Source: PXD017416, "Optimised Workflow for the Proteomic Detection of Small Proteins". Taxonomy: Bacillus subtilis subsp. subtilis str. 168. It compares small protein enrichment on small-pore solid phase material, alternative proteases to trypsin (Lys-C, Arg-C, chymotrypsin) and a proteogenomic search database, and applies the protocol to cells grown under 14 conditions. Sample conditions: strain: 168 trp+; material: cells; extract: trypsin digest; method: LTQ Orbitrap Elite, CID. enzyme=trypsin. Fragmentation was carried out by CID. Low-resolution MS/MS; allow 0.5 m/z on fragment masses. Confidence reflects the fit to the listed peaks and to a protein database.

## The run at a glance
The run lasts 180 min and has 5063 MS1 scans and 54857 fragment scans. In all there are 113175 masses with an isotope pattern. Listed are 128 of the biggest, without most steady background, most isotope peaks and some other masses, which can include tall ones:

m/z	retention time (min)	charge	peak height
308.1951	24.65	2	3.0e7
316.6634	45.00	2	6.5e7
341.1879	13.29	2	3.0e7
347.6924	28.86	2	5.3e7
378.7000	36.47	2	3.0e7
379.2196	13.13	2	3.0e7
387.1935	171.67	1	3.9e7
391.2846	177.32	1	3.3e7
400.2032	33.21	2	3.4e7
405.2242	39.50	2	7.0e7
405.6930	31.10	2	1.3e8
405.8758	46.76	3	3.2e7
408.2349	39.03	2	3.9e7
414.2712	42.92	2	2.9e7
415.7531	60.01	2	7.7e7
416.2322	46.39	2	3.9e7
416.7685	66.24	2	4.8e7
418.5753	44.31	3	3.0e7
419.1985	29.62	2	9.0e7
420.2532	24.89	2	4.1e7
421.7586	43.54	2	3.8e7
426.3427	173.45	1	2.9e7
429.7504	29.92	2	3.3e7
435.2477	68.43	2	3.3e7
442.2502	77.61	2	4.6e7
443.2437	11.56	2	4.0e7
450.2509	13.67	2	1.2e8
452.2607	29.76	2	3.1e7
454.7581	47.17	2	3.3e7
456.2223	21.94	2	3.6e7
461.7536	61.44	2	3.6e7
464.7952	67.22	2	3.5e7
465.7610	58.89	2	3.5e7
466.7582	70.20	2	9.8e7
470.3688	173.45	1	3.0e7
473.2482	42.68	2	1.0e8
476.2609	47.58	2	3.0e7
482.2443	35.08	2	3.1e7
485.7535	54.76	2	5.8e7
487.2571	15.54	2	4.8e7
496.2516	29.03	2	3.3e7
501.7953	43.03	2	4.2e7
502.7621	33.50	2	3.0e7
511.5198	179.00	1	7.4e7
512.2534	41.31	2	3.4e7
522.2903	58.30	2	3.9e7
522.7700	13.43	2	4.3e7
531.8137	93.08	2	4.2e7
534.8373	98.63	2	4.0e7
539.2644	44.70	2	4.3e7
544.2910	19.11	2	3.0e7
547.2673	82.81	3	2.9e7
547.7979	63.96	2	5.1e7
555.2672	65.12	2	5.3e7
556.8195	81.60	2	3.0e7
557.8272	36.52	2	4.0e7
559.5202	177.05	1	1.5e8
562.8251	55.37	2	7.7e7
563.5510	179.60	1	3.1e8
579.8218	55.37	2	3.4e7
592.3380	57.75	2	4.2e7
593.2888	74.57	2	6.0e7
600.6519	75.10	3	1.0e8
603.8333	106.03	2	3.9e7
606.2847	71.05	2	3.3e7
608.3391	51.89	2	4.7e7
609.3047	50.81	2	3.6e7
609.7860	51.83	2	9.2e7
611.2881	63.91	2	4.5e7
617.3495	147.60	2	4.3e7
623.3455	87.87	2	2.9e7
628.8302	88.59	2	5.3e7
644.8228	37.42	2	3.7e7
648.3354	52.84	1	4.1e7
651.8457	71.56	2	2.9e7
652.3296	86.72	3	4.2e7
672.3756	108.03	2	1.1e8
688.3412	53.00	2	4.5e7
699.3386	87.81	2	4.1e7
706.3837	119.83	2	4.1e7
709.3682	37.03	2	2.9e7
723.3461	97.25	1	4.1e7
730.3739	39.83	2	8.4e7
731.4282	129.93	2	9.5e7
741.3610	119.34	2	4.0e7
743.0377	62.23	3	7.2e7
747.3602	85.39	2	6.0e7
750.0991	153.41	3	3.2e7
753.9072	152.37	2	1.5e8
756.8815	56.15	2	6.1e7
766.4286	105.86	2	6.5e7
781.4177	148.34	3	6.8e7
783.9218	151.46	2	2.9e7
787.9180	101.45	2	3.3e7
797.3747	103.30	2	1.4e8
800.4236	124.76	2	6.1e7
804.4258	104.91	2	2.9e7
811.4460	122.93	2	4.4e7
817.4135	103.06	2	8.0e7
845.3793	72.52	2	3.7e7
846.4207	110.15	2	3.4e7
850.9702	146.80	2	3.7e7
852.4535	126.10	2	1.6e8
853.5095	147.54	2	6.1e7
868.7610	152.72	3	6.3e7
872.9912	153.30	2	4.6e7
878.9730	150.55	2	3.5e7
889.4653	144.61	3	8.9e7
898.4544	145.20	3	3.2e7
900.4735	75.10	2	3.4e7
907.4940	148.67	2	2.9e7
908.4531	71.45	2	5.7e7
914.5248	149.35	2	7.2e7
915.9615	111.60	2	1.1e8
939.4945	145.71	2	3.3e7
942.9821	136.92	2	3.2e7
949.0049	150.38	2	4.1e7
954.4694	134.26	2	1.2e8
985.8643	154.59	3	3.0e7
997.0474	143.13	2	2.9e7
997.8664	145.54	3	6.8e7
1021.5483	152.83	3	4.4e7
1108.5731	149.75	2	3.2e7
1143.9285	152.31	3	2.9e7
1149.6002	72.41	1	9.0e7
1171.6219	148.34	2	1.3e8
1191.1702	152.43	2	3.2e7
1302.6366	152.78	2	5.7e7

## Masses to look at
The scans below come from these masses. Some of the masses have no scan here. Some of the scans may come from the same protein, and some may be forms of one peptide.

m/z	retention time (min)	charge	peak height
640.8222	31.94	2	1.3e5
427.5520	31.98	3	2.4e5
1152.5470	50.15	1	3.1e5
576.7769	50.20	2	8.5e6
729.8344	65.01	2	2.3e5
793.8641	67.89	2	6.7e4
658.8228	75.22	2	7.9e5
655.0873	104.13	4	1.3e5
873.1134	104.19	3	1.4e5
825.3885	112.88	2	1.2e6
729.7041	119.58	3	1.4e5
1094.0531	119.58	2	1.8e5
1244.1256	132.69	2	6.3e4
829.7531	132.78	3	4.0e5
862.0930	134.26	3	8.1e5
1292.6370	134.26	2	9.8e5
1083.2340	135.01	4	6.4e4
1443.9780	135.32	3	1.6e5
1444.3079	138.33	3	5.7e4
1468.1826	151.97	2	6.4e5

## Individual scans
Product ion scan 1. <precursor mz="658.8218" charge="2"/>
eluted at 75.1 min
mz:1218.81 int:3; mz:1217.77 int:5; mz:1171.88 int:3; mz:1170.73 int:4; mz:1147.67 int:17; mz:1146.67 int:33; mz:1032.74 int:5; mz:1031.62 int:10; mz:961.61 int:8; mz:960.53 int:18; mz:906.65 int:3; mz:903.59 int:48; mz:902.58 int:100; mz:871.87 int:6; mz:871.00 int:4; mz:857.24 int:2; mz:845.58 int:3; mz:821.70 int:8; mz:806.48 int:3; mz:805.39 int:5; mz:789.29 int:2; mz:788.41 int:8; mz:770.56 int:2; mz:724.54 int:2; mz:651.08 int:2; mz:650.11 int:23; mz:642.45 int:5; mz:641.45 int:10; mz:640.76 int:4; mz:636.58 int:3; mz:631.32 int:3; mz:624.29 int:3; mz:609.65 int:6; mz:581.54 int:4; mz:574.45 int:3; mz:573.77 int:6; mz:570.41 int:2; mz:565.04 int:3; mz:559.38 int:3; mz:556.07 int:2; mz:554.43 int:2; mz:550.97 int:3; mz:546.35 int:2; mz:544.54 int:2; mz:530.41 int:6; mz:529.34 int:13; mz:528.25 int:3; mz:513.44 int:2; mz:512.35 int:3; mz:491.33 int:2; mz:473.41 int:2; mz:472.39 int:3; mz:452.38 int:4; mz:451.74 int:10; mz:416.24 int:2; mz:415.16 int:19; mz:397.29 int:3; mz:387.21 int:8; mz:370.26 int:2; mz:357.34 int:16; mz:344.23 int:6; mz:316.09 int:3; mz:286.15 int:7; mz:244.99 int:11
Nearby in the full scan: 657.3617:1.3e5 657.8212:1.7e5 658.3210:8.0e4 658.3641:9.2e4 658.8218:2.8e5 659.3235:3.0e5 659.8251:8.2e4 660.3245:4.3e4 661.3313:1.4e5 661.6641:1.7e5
Assignments: 357.34 (y3 +PLK), 472.39 (y4 +D), 529.34 (y5 +G), 805.39 (y7 +FE), 902.58 (y8 +P), 451.74 (y8^2), 1031.62 (y9 +E), 1146.67 (y10 +D), 1217.77 (y11 +A), 286.15 (b3 +VAD), 415.16 (b4 +E), 788.41 (b7 +PFE), 845.58 (b8 +G), 960.53 (b9 +D), 1170.73 (b11 +PL), 397.29 (b4-H2O), 387.21 (a4), 641.45 (b6-H2O or y6-NH3), 650.11 (prec-H2O^2), 416.24 (b4 isotope), 789.29 (b7 isotope), 806.48 (y7 isotope), 903.59 (y8 isotope), 961.61 (b9 isotope), 1032.74 (y9 isotope), 1147.67 (y10 isotope), 1171.88 (b11 isotope), 1218.81 (y11 isotope)
Rank 1: VADEPFEGDPLK 99%
Protein: Ferredoxin (fer, P50727)

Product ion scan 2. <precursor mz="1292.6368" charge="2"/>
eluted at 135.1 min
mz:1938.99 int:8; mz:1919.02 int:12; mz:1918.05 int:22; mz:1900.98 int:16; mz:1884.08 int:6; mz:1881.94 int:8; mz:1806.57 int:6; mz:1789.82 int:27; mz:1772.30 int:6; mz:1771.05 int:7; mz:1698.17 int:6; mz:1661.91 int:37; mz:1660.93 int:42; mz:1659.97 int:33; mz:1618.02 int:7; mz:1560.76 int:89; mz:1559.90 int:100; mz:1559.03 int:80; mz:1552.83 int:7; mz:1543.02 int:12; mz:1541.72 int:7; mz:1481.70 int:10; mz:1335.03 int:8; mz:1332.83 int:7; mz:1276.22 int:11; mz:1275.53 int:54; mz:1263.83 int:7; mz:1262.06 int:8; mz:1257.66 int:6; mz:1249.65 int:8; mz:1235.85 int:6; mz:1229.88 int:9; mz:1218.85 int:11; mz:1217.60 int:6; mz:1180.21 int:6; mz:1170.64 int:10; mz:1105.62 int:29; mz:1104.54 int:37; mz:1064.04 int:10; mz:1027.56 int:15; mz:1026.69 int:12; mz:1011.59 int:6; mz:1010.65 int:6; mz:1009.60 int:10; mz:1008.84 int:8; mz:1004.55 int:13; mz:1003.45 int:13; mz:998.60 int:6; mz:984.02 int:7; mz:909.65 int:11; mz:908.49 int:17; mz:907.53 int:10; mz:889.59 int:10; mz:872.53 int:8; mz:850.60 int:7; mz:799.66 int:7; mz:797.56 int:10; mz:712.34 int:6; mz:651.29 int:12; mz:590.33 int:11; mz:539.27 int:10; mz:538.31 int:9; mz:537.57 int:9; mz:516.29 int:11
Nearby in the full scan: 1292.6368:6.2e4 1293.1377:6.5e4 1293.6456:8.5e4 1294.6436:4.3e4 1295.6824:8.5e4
Assignments: 516.29 (y4), 1003.45 (y8), 1104.54 (y9 +T), 1217.60 (y10 +I), 1332.83 (y11 +D), 1559.03 (y13 +PE), 1659.97 (y14 +T), 1026.69 (b9), 1541.72 (y13-NH3), 1771.05 (y15-H2O), 538.31 (b5-NH3), 651.29 (b6-NH3), 907.53 (b8-H2O), 908.49 (b8-NH3), 1008.84 (b9-H2O), 1009.60 (b9-NH3), 1235.85 (b11-NH3), 998.60 (a9), 909.65 (b8-NH3 isotope), 1010.65 (b9-NH3 isotope), 1660.93 (y14 isotope)
Rank 1: QIAELLQETPEDITDQEDLLDR 90%
Protein: Isochorismatase (dhbB, P45743)

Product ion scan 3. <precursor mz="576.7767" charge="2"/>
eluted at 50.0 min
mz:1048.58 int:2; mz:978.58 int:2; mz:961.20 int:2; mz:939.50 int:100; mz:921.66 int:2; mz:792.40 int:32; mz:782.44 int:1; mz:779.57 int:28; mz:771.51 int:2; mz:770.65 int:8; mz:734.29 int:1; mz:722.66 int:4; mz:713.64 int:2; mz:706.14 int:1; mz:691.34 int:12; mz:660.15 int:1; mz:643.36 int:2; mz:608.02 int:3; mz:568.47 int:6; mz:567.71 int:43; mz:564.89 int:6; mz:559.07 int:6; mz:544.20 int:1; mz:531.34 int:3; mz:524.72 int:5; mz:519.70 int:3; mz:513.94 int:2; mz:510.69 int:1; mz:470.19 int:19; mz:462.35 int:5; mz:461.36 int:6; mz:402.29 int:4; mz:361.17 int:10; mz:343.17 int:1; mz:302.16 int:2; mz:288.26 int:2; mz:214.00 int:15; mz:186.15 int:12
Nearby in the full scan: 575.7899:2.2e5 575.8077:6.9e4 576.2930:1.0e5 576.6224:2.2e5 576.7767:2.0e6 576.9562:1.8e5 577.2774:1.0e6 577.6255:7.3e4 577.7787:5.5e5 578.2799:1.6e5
Assignments: 288.26 (y2 +IR), 402.29 (y3 +N), 531.34 (y4 +E), 691.34 (y5 +C(cam)), 792.40 (y6 +T), 939.50 (y7 +F), 470.19 (y7^2), 519.70 (y8^2 +V), 214.00 (b2 +NV), 361.17 (b3 +F), 978.58 (b8), 461.36 (y7-H2O^2), 343.17 (b3-H2O), 734.29 (b6-NH3), 186.15 (a2), 567.71 (prec-H2O^2)
Rank 1: NVFTC(cam)ENIR 99%
Protein: Isochorismatase (dhbB, P45743)

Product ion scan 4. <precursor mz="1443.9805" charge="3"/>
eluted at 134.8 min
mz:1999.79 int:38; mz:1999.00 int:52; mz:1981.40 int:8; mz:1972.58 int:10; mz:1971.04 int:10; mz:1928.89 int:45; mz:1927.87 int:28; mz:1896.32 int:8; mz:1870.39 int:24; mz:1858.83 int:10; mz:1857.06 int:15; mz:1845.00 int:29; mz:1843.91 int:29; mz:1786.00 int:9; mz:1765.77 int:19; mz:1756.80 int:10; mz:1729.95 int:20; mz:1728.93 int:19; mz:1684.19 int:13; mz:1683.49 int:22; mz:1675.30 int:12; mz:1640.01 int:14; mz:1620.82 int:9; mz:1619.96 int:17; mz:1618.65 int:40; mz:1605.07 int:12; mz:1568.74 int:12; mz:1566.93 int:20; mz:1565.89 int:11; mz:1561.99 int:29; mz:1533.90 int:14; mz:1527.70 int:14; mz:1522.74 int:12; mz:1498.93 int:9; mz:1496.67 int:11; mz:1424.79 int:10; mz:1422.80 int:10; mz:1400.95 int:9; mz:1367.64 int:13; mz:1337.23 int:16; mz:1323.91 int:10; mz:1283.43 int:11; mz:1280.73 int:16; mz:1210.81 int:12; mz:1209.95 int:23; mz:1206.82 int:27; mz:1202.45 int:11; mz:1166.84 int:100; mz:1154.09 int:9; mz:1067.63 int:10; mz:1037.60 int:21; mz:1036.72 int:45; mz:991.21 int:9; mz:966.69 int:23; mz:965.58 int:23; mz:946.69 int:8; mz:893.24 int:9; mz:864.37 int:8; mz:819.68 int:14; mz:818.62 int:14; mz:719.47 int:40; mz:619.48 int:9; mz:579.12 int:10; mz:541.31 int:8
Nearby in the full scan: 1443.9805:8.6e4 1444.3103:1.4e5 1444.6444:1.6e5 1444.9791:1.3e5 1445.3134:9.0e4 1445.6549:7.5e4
Assignments: 719.47 (y6), 818.62 (y7 +V), 965.58 (y8 +F), 1036.72 (y9 +A), 1206.82 (y11 +GI), 1565.89 (y14 +DDE), 1728.93 (y15 +Y), 1843.91 (y16 +D), 1166.84 (y20^2), 1202.45 (y21^2 +A), 1280.73 (b11), 1568.74 (b14 +C(cam)GA), 1786.00 (b16 +C(cam)G), 1999.00 (b19 +AAA), 1683.49 (b31^2), 1756.80 (b32^2 +F), 1971.04 (b36^2), 1422.80 (b12-H2O), 991.21 (b19-H2O^2), 1857.06 (b34^2 or b17), 1037.60 (y9 isotope), 1729.95 (y15 isotope), 1845.00 (y16 isotope)
Rank 1: YTIVDKDTC(cam)IAC(cam)GAC(cam)GAAAPDIYDYDDEGIAFVTLDENK 90%
Protein: Ferredoxin (fer, P50727)

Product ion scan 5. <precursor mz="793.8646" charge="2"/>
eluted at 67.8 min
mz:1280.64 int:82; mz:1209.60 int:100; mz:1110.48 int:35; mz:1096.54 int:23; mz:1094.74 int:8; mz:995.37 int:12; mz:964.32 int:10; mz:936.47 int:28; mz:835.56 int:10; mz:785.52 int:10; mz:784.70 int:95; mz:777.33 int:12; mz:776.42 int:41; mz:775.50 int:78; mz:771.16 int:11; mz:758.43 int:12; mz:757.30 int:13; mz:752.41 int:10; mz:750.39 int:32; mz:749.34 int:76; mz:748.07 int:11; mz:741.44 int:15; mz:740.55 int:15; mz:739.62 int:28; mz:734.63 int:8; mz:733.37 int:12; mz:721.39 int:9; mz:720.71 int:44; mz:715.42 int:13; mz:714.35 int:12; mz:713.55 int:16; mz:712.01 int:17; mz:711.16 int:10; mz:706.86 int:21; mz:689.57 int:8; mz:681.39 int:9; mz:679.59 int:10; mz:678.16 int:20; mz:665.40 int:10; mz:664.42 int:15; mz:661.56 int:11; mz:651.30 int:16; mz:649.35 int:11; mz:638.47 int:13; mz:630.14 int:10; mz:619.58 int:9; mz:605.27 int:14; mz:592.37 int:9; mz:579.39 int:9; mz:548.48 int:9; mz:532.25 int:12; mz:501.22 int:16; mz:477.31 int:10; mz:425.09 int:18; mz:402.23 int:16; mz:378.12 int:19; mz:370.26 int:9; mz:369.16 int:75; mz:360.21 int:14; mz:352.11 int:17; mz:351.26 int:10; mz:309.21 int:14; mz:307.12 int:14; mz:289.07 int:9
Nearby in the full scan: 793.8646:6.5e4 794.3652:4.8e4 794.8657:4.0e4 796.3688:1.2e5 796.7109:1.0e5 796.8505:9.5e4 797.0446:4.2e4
Assignments: 307.12 (y3 +C(cam)GA), 378.12 (y4 +A), 651.30 (y6 +C(cam)I), 752.41 (y7 +T), 995.37 (y9 +KD), 1110.48 (y10 +D), 477.31 (b4), 592.37 (b5 +D), 835.56 (b7 +KD), 936.47 (b8 +T), 1096.54 (b9 +C(cam)), 1280.64 (b11 +IA), 749.34 (b13^2 +C(cam)G), 289.07 (y3-H2O), 360.21 (b3-H2O), 605.27 (y11^2 or b10^2), 1209.60 (y11 or b10), 784.70 (prec-H2O^2)
Rank 1: YTIVDKDTC(cam)IAC(cam)GA 99%
Protein: Ferredoxin (fer, P50727)

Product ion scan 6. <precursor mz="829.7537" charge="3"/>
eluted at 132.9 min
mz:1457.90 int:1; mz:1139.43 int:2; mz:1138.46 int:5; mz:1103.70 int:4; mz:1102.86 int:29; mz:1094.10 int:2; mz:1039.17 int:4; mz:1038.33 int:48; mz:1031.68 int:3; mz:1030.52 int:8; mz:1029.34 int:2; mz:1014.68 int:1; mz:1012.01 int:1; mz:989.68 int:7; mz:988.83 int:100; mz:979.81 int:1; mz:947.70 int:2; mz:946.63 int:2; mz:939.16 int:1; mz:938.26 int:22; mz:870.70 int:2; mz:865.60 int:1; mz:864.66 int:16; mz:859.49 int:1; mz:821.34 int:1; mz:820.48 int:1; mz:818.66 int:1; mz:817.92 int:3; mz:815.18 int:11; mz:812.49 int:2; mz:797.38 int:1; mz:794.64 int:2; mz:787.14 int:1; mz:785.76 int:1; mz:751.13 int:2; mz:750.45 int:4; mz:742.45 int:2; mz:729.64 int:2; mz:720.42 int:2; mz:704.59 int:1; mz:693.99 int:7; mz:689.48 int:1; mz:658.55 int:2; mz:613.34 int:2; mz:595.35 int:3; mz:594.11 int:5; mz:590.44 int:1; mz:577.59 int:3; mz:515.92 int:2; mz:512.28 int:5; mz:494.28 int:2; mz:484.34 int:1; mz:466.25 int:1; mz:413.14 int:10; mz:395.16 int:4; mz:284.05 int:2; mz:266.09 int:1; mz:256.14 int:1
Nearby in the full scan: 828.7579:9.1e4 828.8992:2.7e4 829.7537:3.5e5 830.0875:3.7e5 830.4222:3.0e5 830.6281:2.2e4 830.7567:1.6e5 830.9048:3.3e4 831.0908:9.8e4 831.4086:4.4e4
Assignments: 1030.52 (y8), 515.92 (y8^2), 594.11 (y9^2 +R), 693.99 (y11^2 +AE), 750.45 (y12^2 +L), 815.18 (y13^2 +E), 864.66 (y14^2 +V), 938.26 (y15^2 +F), 988.83 (y16^2 +T), 1038.33 (y17^2 +V), 1102.86 (y18^2 +E), 284.05 (b3 +(+26)-EGA), 413.14 (b4 +E), 512.28 (b5 +V), 613.34 (b6 +T), 395.16 (b4-H2O), 742.45 (b7-H2O), 1031.68 (y8 isotope)
Rank 1: (+26)-EGAEVTFVELAERPTIEEWQK 85%
Protein: Isochorismatase (dhbB, P45743)

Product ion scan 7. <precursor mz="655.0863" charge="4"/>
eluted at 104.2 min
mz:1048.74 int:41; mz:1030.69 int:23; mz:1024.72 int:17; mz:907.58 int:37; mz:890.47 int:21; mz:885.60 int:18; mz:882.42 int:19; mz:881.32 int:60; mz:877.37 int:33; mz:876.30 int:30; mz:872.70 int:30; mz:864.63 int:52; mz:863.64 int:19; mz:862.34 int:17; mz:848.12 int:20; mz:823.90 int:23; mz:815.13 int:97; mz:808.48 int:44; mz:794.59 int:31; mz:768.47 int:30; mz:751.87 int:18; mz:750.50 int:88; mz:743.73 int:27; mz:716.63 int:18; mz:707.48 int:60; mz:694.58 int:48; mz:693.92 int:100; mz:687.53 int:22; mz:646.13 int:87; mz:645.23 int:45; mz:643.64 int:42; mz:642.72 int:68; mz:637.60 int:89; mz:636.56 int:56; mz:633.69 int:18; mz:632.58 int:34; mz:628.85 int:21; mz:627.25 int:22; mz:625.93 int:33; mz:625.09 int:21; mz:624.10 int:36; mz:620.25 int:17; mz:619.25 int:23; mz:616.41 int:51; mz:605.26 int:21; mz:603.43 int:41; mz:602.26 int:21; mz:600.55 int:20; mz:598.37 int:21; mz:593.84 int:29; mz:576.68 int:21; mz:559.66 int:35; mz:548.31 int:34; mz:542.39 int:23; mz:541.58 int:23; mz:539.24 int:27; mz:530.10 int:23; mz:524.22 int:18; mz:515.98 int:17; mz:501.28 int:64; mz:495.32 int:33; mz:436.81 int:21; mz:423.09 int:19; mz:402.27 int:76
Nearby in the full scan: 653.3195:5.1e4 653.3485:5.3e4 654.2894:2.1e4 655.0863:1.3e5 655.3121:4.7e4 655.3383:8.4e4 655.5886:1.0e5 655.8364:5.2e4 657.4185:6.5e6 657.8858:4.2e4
Compared with scan 6, the neutral mass is about 130.08 Da heavier. Shared peaks include scan 6's y8, y8^2, y9^2, y11^2, y12^2, y13^2 and y14^2.
Assignments: 1030.69 (y8), 515.98 (y8^2), 593.84 (y9^2 +R), 693.92 (y11^2 +AE), 750.50 (y12^2 +L), 815.13 (y13^2 +E), 864.63 (y14^2 +V), 625.93 (y15^3 +F), 890.47 (b8), 495.32 (b9^2 +V), 616.41 (b11^2 +EL), 716.63 (b13^2 +AE), 794.59 (b14^2 +R)
Rank 1: REGAEVTFVELAERPTIEEWQK 90%
Protein: Isochorismatase (dhbB, P45743)

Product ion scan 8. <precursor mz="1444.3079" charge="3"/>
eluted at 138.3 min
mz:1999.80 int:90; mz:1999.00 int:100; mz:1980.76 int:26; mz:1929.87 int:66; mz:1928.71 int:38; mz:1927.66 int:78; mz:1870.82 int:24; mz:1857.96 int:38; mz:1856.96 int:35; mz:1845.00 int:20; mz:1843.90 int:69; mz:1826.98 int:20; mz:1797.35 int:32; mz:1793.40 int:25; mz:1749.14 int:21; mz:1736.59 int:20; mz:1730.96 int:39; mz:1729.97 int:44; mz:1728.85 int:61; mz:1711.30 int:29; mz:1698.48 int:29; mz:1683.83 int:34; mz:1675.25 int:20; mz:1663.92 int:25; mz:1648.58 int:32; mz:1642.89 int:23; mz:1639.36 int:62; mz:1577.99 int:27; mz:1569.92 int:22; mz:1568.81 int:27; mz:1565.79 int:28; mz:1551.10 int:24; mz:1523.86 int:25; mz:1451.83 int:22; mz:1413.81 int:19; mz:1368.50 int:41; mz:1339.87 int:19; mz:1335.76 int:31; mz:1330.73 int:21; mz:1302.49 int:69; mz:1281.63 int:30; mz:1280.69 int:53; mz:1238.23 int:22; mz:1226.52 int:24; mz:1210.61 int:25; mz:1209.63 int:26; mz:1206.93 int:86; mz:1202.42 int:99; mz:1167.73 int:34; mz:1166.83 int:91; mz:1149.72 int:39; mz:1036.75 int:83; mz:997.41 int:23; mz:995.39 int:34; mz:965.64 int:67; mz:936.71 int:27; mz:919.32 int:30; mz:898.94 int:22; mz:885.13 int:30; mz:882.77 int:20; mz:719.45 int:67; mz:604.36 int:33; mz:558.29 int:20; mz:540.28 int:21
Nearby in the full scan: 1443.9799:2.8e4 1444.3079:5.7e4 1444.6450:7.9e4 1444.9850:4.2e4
Assignments: no assignments
Rank 1: no confident match

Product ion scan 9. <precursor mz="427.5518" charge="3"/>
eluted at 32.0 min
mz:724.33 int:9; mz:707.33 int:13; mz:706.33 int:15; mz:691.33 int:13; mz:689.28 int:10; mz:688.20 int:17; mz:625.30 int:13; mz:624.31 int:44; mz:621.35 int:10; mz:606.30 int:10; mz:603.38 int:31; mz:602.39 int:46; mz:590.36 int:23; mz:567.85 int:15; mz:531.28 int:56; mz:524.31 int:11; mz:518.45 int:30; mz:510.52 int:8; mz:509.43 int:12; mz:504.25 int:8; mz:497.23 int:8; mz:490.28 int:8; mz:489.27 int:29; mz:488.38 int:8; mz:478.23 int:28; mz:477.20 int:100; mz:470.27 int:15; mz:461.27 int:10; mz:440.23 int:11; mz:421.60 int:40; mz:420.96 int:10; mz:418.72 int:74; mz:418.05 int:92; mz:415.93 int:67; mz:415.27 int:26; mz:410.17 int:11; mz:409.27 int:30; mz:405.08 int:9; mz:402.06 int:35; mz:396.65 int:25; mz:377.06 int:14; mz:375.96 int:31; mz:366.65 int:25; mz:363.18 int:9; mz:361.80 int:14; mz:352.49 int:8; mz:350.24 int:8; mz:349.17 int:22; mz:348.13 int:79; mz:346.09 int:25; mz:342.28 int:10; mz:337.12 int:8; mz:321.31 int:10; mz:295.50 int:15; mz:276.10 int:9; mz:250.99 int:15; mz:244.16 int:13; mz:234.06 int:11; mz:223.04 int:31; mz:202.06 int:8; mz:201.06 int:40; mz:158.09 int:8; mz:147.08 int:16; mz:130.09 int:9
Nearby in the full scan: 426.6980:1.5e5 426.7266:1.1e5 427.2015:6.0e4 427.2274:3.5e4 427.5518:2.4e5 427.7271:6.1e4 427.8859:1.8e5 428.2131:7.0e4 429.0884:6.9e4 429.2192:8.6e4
Relative to scan 3, this peptide measures about 128.09 Da heavier. The peaks in common include scan 3's y3, y4, y5 and y7^2. Shifted by that mass: that scan's b2 to 342.28 (b3 here), b3 to 489.27 (b4 here).
Assignments: 402.06 (y3 +NIR), 531.28 (y4 +E), 691.33 (y5 +C(cam)), 346.09 (y5^2), 396.65 (y6^2 +T), 470.27 (y7^2 +F), 342.28 (b3 +KNV), 489.27 (b4 +F), 590.36 (b5 +T), 375.96 (b6^2 +C(cam)), 440.23 (b7^2 +E), 497.23 (b8^2 +N), 158.09 (y1-NH3), 488.38 (b8-H2O^2), 421.60 (prec-H2O^3), 490.28 (b4 isotope)
Rank 1: KNVFTC(cam)ENIR 99%
Protein: Isochorismatase (dhbB, P45743)

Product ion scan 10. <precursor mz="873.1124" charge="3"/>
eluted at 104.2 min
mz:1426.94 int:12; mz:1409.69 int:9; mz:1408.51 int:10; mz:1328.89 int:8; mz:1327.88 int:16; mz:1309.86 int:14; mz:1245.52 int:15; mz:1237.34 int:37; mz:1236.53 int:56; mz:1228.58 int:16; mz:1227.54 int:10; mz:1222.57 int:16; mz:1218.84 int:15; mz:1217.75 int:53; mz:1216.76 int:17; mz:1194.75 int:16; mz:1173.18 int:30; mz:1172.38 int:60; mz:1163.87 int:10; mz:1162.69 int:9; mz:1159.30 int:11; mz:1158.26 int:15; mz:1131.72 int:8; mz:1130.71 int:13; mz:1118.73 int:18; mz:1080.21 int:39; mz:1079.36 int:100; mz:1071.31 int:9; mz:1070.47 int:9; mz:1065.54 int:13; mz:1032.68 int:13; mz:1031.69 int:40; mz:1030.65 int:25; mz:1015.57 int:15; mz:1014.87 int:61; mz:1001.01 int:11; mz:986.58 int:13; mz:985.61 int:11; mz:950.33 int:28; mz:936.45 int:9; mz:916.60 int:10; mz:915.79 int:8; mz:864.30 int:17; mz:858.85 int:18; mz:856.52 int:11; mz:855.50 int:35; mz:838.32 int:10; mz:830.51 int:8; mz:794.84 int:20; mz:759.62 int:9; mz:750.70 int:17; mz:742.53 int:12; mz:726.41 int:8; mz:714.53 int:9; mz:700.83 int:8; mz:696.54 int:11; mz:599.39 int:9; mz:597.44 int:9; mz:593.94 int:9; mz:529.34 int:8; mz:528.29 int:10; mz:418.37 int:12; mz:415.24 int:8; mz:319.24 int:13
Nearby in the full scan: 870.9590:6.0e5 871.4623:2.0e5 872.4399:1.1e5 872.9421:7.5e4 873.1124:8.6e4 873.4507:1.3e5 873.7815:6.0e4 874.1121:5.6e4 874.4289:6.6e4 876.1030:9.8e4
The same neutral mass as scan 7, at another charge and at about the same time. The peaks in common include scan 7's b14^2, y8, y9^2, y12^2 and y14^2.
Assignments: 1030.65 (y8), 593.94 (y9^2 +R), 750.70 (y12^2 +LAE), 864.30 (y14^2 +VE), 1118.73 (b10), 794.84 (b14^2), 950.33 (b17^2 +PTI), 1014.87 (b18^2 +E), 1079.36 (b19^2 +E), 1172.38 (b20^2 +W), 1236.53 (b21^2 +Q), 855.50 (y14-H2O^2), 726.41 (b7-NH3)
Rank 1: REGAEVTFVELAERPTIEEWQK 90%
Protein: Isochorismatase (dhbB, P45743)

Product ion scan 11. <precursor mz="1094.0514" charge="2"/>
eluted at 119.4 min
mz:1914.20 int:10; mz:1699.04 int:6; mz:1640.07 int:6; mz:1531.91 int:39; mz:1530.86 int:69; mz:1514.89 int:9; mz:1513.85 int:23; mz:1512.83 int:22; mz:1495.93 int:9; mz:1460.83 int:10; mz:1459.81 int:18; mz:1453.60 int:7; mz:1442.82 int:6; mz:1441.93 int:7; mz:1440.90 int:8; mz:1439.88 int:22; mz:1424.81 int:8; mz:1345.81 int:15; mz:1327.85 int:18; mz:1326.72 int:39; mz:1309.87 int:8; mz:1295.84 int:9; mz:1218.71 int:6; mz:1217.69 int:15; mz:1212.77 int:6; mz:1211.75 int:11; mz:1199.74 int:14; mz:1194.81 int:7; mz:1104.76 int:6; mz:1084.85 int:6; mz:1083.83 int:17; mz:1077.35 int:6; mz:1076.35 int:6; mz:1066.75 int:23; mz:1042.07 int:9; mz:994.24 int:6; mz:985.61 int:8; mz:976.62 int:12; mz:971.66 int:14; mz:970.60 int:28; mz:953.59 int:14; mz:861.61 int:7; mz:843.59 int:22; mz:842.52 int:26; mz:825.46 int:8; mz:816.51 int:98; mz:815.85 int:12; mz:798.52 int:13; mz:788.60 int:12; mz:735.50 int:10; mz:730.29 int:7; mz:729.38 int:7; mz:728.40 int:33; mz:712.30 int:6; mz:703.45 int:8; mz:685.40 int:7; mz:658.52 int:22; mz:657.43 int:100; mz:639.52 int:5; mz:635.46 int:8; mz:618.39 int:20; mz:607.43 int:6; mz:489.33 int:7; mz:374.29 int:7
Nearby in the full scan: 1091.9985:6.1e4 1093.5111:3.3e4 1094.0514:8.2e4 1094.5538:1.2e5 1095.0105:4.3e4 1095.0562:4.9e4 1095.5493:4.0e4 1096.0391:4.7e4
Assignments: 374.29 (y3 +VQK), 489.33 (y4 +D), 657.43 (y6 +PA), 728.40 (y7 +A), 842.52 (y8 +N), 970.60 (y9 +Q), 1083.83 (y10 +L), 1211.75 (y11 +Q), 1326.72 (y12 +D), 1439.88 (y13 +L), 1640.07 (y15 +SL), 994.24 (y18^2 +MTD), 635.46 (b6), 861.61 (b8 +LL), 976.62 (b9 +D), 1104.76 (b10 +Q), 1217.69 (b11 +L), 1345.81 (b12 +Q), 1459.81 (b13 +N), 1530.86 (b14 +A), 1699.04 (b16 +PA), 639.52 (y6-H2O), 825.46 (y8-NH3), 953.59 (y9-NH3), 1194.81 (y11-NH3), 1199.74 (b11-H2O), 1512.83 (b14-H2O), 1513.85 (b14-NH3), 607.43 (a6), 658.52 (y6 isotope), 729.38 (y7 isotope), 971.66 (y9 isotope), 1084.85 (y10 isotope), 1212.77 (y11 isotope), 1218.71 (b11 isotope), 1327.85 (y12 isotope), 1440.90 (y13 isotope), 1460.83 (b13 isotope), 1514.89 (b14-NH3 isotope), 1531.91 (b14 isotope)
Rank 1: TVMTDSLLDQLQNAPADVQK 99%
Protein: Isochorismatase (dhbB, P45743)

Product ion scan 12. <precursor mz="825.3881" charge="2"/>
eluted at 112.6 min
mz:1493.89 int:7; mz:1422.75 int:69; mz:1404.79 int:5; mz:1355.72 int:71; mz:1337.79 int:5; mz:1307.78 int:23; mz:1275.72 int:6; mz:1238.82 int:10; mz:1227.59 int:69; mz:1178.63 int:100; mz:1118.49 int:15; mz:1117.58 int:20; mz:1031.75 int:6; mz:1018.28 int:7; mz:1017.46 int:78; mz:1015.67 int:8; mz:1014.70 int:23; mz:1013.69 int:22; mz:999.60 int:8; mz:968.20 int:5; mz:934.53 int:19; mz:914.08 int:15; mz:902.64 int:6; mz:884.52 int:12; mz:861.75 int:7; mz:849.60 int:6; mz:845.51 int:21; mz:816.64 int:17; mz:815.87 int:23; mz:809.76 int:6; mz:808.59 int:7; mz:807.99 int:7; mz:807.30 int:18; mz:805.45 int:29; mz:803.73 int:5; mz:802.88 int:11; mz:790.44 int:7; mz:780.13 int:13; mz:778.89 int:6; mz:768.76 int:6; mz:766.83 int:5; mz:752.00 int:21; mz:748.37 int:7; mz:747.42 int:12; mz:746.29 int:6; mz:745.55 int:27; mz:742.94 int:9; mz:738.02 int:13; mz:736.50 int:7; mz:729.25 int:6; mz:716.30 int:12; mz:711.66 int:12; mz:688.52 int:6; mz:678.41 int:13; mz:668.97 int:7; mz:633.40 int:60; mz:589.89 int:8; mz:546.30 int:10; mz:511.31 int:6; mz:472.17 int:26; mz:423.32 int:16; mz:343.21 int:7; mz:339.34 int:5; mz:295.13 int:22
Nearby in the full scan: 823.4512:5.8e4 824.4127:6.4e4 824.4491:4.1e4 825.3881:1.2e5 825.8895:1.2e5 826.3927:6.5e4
Assignments: 295.13 (y2 +FE), 423.32 (y3 +K), 633.40 (y5 +PL), 805.45 (y7 +GD), 934.53 (y8 +E), 1178.63 (y10 +PF), 589.89 (y10^2), 1307.78 (y11 +E), 1422.75 (y12 +D), 747.42 (y13^2 +A), 343.21 (b3 +(cam)-VAD), 472.17 (b4 +E), 716.30 (b6 +PF), 845.51 (b7 +E), 902.64 (b8 +G), 1017.46 (b9 +D), 1227.59 (b11 +PL), 1355.72 (b12 +K), 678.41 (b12^2), 752.00 (b13^2 +F), 1404.79 (y12-H2O), 884.52 (b8-H2O), 999.60 (b9-H2O), 1337.79 (b12-H2O), 688.52 (a6), 1018.28 (b9 isotope)
Rank 1: (cam)-VADEPFEGDPLKFE 90%
Protein: Ferredoxin (fer, P50727)

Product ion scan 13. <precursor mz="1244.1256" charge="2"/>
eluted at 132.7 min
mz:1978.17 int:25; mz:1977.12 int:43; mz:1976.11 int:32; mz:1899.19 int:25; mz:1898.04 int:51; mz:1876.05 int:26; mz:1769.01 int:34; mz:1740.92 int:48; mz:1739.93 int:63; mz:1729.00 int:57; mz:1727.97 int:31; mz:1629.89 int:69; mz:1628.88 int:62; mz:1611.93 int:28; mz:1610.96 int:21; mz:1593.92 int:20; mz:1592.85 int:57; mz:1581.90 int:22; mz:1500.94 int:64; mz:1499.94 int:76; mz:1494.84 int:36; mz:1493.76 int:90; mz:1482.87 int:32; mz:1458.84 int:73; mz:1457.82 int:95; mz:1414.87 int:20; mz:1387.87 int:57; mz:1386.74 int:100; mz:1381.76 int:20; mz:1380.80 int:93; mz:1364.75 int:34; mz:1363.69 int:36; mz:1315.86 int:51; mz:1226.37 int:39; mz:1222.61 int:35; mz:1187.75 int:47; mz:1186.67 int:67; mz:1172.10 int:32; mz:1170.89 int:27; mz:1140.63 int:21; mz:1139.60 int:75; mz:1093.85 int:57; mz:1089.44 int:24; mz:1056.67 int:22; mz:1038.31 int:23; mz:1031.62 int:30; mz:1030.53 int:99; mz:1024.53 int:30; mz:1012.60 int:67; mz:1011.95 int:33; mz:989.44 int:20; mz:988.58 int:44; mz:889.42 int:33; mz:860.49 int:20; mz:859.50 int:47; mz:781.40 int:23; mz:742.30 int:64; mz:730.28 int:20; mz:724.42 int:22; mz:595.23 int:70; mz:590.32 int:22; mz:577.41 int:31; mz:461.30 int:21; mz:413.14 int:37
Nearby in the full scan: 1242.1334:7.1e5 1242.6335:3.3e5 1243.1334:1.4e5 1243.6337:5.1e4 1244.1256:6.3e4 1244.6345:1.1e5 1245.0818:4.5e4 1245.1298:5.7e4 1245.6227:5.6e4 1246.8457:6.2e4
Same neutral mass as scan 6, at another charge and at about the same time. Recurring here: scan 6's b4, y8 and y17^2.
Assignments: 461.30 (y3 +WQK), 590.32 (y4 +E), 1030.53 (y8), 1186.67 (y9 +R), 1315.86 (y10 +E), 1386.74 (y11 +A), 1499.94 (y12 +L), 1628.88 (y13 +E), 1727.97 (y14 +V), 1976.11 (y16 +TF), 1038.31 (y17^2 +V), 413.14 (b4), 859.50 (b8), 988.58 (b9 +E), 1457.82 (b13), 1769.01 (b16 +PTI), 1898.04 (b17 +E), 1610.96 (y13-H2O), 1611.93 (y13-NH3), 860.49 (b8 isotope), 989.44 (b9 isotope), 1031.62 (y8 isotope), 1187.75 (y9 isotope), 1387.87 (y11 isotope), 1458.84 (b13 isotope), 1500.94 (y12 isotope), 1629.89 (y13 isotope), 1899.19 (b17 isotope), 1977.12 (y16 isotope)
Rank 1: (+26)-EGAEVTFVELAERPTIEEWQK 85%
Protein: Isochorismatase (dhbB, P45743)

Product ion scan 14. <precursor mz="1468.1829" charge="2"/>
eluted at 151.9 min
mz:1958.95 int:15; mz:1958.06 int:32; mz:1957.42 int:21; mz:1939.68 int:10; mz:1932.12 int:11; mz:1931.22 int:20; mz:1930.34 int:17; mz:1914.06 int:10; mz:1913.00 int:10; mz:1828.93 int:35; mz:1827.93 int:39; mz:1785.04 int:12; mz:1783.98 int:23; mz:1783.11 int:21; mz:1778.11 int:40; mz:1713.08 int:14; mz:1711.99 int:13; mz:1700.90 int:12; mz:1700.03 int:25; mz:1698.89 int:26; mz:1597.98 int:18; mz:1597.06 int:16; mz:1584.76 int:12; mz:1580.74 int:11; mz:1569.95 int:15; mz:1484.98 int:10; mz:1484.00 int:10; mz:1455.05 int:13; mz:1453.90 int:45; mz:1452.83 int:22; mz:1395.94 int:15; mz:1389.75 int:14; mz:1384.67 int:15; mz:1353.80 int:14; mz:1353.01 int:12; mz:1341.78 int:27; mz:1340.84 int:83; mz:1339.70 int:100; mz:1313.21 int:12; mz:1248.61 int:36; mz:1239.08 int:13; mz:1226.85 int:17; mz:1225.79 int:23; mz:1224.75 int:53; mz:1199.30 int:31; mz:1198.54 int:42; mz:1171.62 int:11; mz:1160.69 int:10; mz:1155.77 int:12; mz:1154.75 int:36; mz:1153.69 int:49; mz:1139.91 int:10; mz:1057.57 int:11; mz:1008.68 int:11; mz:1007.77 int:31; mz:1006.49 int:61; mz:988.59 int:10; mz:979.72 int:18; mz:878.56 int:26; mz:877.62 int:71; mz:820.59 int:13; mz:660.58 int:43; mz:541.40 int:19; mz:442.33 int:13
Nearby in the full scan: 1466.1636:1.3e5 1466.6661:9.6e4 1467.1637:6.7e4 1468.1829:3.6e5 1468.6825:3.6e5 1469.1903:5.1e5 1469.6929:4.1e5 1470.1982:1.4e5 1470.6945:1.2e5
Assignments: no assignments
Rank 1: unidentified

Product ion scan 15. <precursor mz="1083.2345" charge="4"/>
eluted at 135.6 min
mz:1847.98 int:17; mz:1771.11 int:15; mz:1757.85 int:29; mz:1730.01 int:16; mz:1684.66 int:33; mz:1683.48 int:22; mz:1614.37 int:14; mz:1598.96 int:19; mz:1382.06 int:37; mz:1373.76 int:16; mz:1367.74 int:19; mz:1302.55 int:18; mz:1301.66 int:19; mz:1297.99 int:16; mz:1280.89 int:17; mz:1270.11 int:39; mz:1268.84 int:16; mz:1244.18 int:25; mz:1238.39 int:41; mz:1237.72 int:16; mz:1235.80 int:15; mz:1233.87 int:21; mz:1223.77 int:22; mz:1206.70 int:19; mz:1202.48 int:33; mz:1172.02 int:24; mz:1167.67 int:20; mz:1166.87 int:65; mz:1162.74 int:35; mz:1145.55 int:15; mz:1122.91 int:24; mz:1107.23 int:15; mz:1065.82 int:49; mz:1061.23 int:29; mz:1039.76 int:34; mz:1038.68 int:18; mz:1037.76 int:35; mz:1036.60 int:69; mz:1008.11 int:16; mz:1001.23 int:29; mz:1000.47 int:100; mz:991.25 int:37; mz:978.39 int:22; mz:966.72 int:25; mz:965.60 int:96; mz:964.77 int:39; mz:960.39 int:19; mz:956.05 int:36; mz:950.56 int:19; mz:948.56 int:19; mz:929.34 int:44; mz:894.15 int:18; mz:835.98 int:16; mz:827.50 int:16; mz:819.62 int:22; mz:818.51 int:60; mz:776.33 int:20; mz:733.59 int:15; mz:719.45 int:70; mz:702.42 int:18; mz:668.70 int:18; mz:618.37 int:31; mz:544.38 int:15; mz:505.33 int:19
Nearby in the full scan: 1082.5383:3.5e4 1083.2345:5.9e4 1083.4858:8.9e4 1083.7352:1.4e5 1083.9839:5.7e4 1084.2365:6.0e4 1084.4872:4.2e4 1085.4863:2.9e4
The same neutral mass as scan 4, in a different charge state. Shared peaks include scan 4's b31^2, y6, y7, y8, y9, y11, y20^2 and y21^2.
Assignments: 505.33 (y4), 618.37 (y5 +L), 719.45 (y6 +T), 818.51 (y7 +V), 965.60 (y8 +F), 1036.60 (y9 +A), 1206.70 (y11 +GI), 668.70 (y12^2 +E), 1166.87 (y20^2), 1202.48 (y21^2 +A), 1237.72 (y22^2 +A), 1382.06 (y25^2 +C(cam)GA), 929.34 (b17^2), 964.77 (b18^2 +A), 1162.74 (b22^2), 1244.18 (b23^2 +Y), 1683.48 (b31^2), 948.56 (y8-NH3), 991.25 (b19-H2O^2), 1039.76 (b20-H2O^2), 1847.98 (b34-H2O^2), 1757.85 (a16), 702.42 (b6-H2O or y6-NH3), 1301.66 (b24^2 or y24^2), 819.62 (y7 isotope), 966.72 (y8 isotope), 1037.76 (y9 isotope)
Rank 1: YTIVDKDTC(cam)IAC(cam)GAC(cam)GAAAPDIYDYDDEGIAFVTLDENK 90%
Protein: Ferredoxin (fer, P50727)

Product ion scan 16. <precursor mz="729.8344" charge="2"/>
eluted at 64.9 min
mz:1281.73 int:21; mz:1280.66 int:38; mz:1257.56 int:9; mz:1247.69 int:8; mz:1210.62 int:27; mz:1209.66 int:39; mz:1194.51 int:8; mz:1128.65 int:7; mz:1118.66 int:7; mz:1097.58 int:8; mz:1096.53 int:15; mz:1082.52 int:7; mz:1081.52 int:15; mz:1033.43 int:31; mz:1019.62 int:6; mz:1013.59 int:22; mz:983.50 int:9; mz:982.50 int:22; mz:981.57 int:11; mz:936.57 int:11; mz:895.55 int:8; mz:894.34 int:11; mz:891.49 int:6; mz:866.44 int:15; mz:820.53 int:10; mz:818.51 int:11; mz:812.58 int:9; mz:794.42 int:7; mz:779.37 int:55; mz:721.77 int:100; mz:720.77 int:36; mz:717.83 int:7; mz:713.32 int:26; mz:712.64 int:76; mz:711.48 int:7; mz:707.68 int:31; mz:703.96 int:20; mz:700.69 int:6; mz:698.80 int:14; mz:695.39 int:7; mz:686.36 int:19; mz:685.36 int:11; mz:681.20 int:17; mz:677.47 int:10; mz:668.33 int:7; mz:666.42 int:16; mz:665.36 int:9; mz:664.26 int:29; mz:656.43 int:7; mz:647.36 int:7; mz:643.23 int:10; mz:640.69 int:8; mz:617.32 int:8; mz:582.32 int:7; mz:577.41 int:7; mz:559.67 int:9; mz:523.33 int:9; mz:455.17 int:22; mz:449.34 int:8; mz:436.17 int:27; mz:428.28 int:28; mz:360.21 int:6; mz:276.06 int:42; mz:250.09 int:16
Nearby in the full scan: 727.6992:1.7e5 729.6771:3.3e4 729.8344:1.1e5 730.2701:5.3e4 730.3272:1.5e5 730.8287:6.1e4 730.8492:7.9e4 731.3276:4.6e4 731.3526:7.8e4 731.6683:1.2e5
Relative to scan 5, the neutral mass is about 128.06 Da lighter. Recurring here: scan 5's b8, b9 and b11. Moved by the same mass: that scan's y4 to 250.09 (y2 here), y6 to 523.33 (y4 here), y10 to 982.50 (y8 here).
Assignments: 250.09 (y2 +AC(cam)), 523.33 (y4 +C(cam)I), 982.50 (y8), 1081.52 (y9 +V), 1194.51 (y10 +I), 936.57 (b8), 1096.53 (b9 +C(cam)), 1209.66 (b10 +I), 1280.66 (b11 +A), 360.21 (b3-H2O), 818.51 (b7-NH3), 449.34 (a4), 720.77 (prec-H2O^2), 721.77 (prec-NH3^2), 983.50 (y8 isotope), 1082.52 (y9 isotope), 1097.58 (b9 isotope), 1210.62 (b10 isotope), 1281.73 (b11 isotope)
Rank 1: YTIVDKDTC(cam)IAC(cam) 99%
Protein: Ferredoxin (fer, P50727)

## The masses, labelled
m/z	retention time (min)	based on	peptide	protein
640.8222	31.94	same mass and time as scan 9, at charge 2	KNVFTC(cam)ENIR	dhbB
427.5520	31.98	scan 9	KNVFTC(cam)ENIR	dhbB
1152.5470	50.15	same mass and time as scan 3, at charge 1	NVFTC(cam)ENIR	dhbB
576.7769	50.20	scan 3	NVFTC(cam)ENIR	dhbB
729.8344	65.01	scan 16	YTIVDKDTC(cam)IAC(cam)	fer
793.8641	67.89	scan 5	YTIVDKDTC(cam)IAC(cam)GA	fer
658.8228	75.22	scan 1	VADEPFEGDPLK	fer
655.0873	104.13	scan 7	REGAEVTFVELAERPTIEEWQK	dhbB
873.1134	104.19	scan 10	REGAEVTFVELAERPTIEEWQK	dhbB
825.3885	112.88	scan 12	(cam)-VADEPFEGDPLKFE	fer
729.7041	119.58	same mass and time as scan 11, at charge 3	TVMTDSLLDQLQNAPADVQK	dhbB
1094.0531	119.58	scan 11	TVMTDSLLDQLQNAPADVQK	dhbB
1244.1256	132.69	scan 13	(+26)-EGAEVTFVELAERPTIEEWQK	dhbB
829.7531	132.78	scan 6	(+26)-EGAEVTFVELAERPTIEEWQK	dhbB
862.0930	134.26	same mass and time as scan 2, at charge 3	QIAELLQETPEDITDQEDLLDR	dhbB
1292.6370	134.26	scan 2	QIAELLQETPEDITDQEDLLDR	dhbB
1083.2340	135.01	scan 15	YTIVDKDTC(cam)IAC(cam)GAC(cam)GAAAPDIYDYDDEGIAFVTLDENK	fer
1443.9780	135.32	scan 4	YTIVDKDTC(cam)IAC(cam)GAC(cam)GAAAPDIYDYDDEGIAFVTLDENK	fer
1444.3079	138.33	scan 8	no label	-
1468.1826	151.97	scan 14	no label	-

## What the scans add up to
- Scans 1, 4, 5, 12, 15 and 16: 5 peptides of Ferredoxin (fer, P50727). These scans cover residues 4-42 and 69-82 of its 82 residues.
- Scans 2, 3, 6, 7, 9, 10, 11 and 13: 6 peptides of Isochorismatase (dhbB, P45743). These scans cover residues 200-219, 227-236, 238-259 and 275-296 of its 312 residues.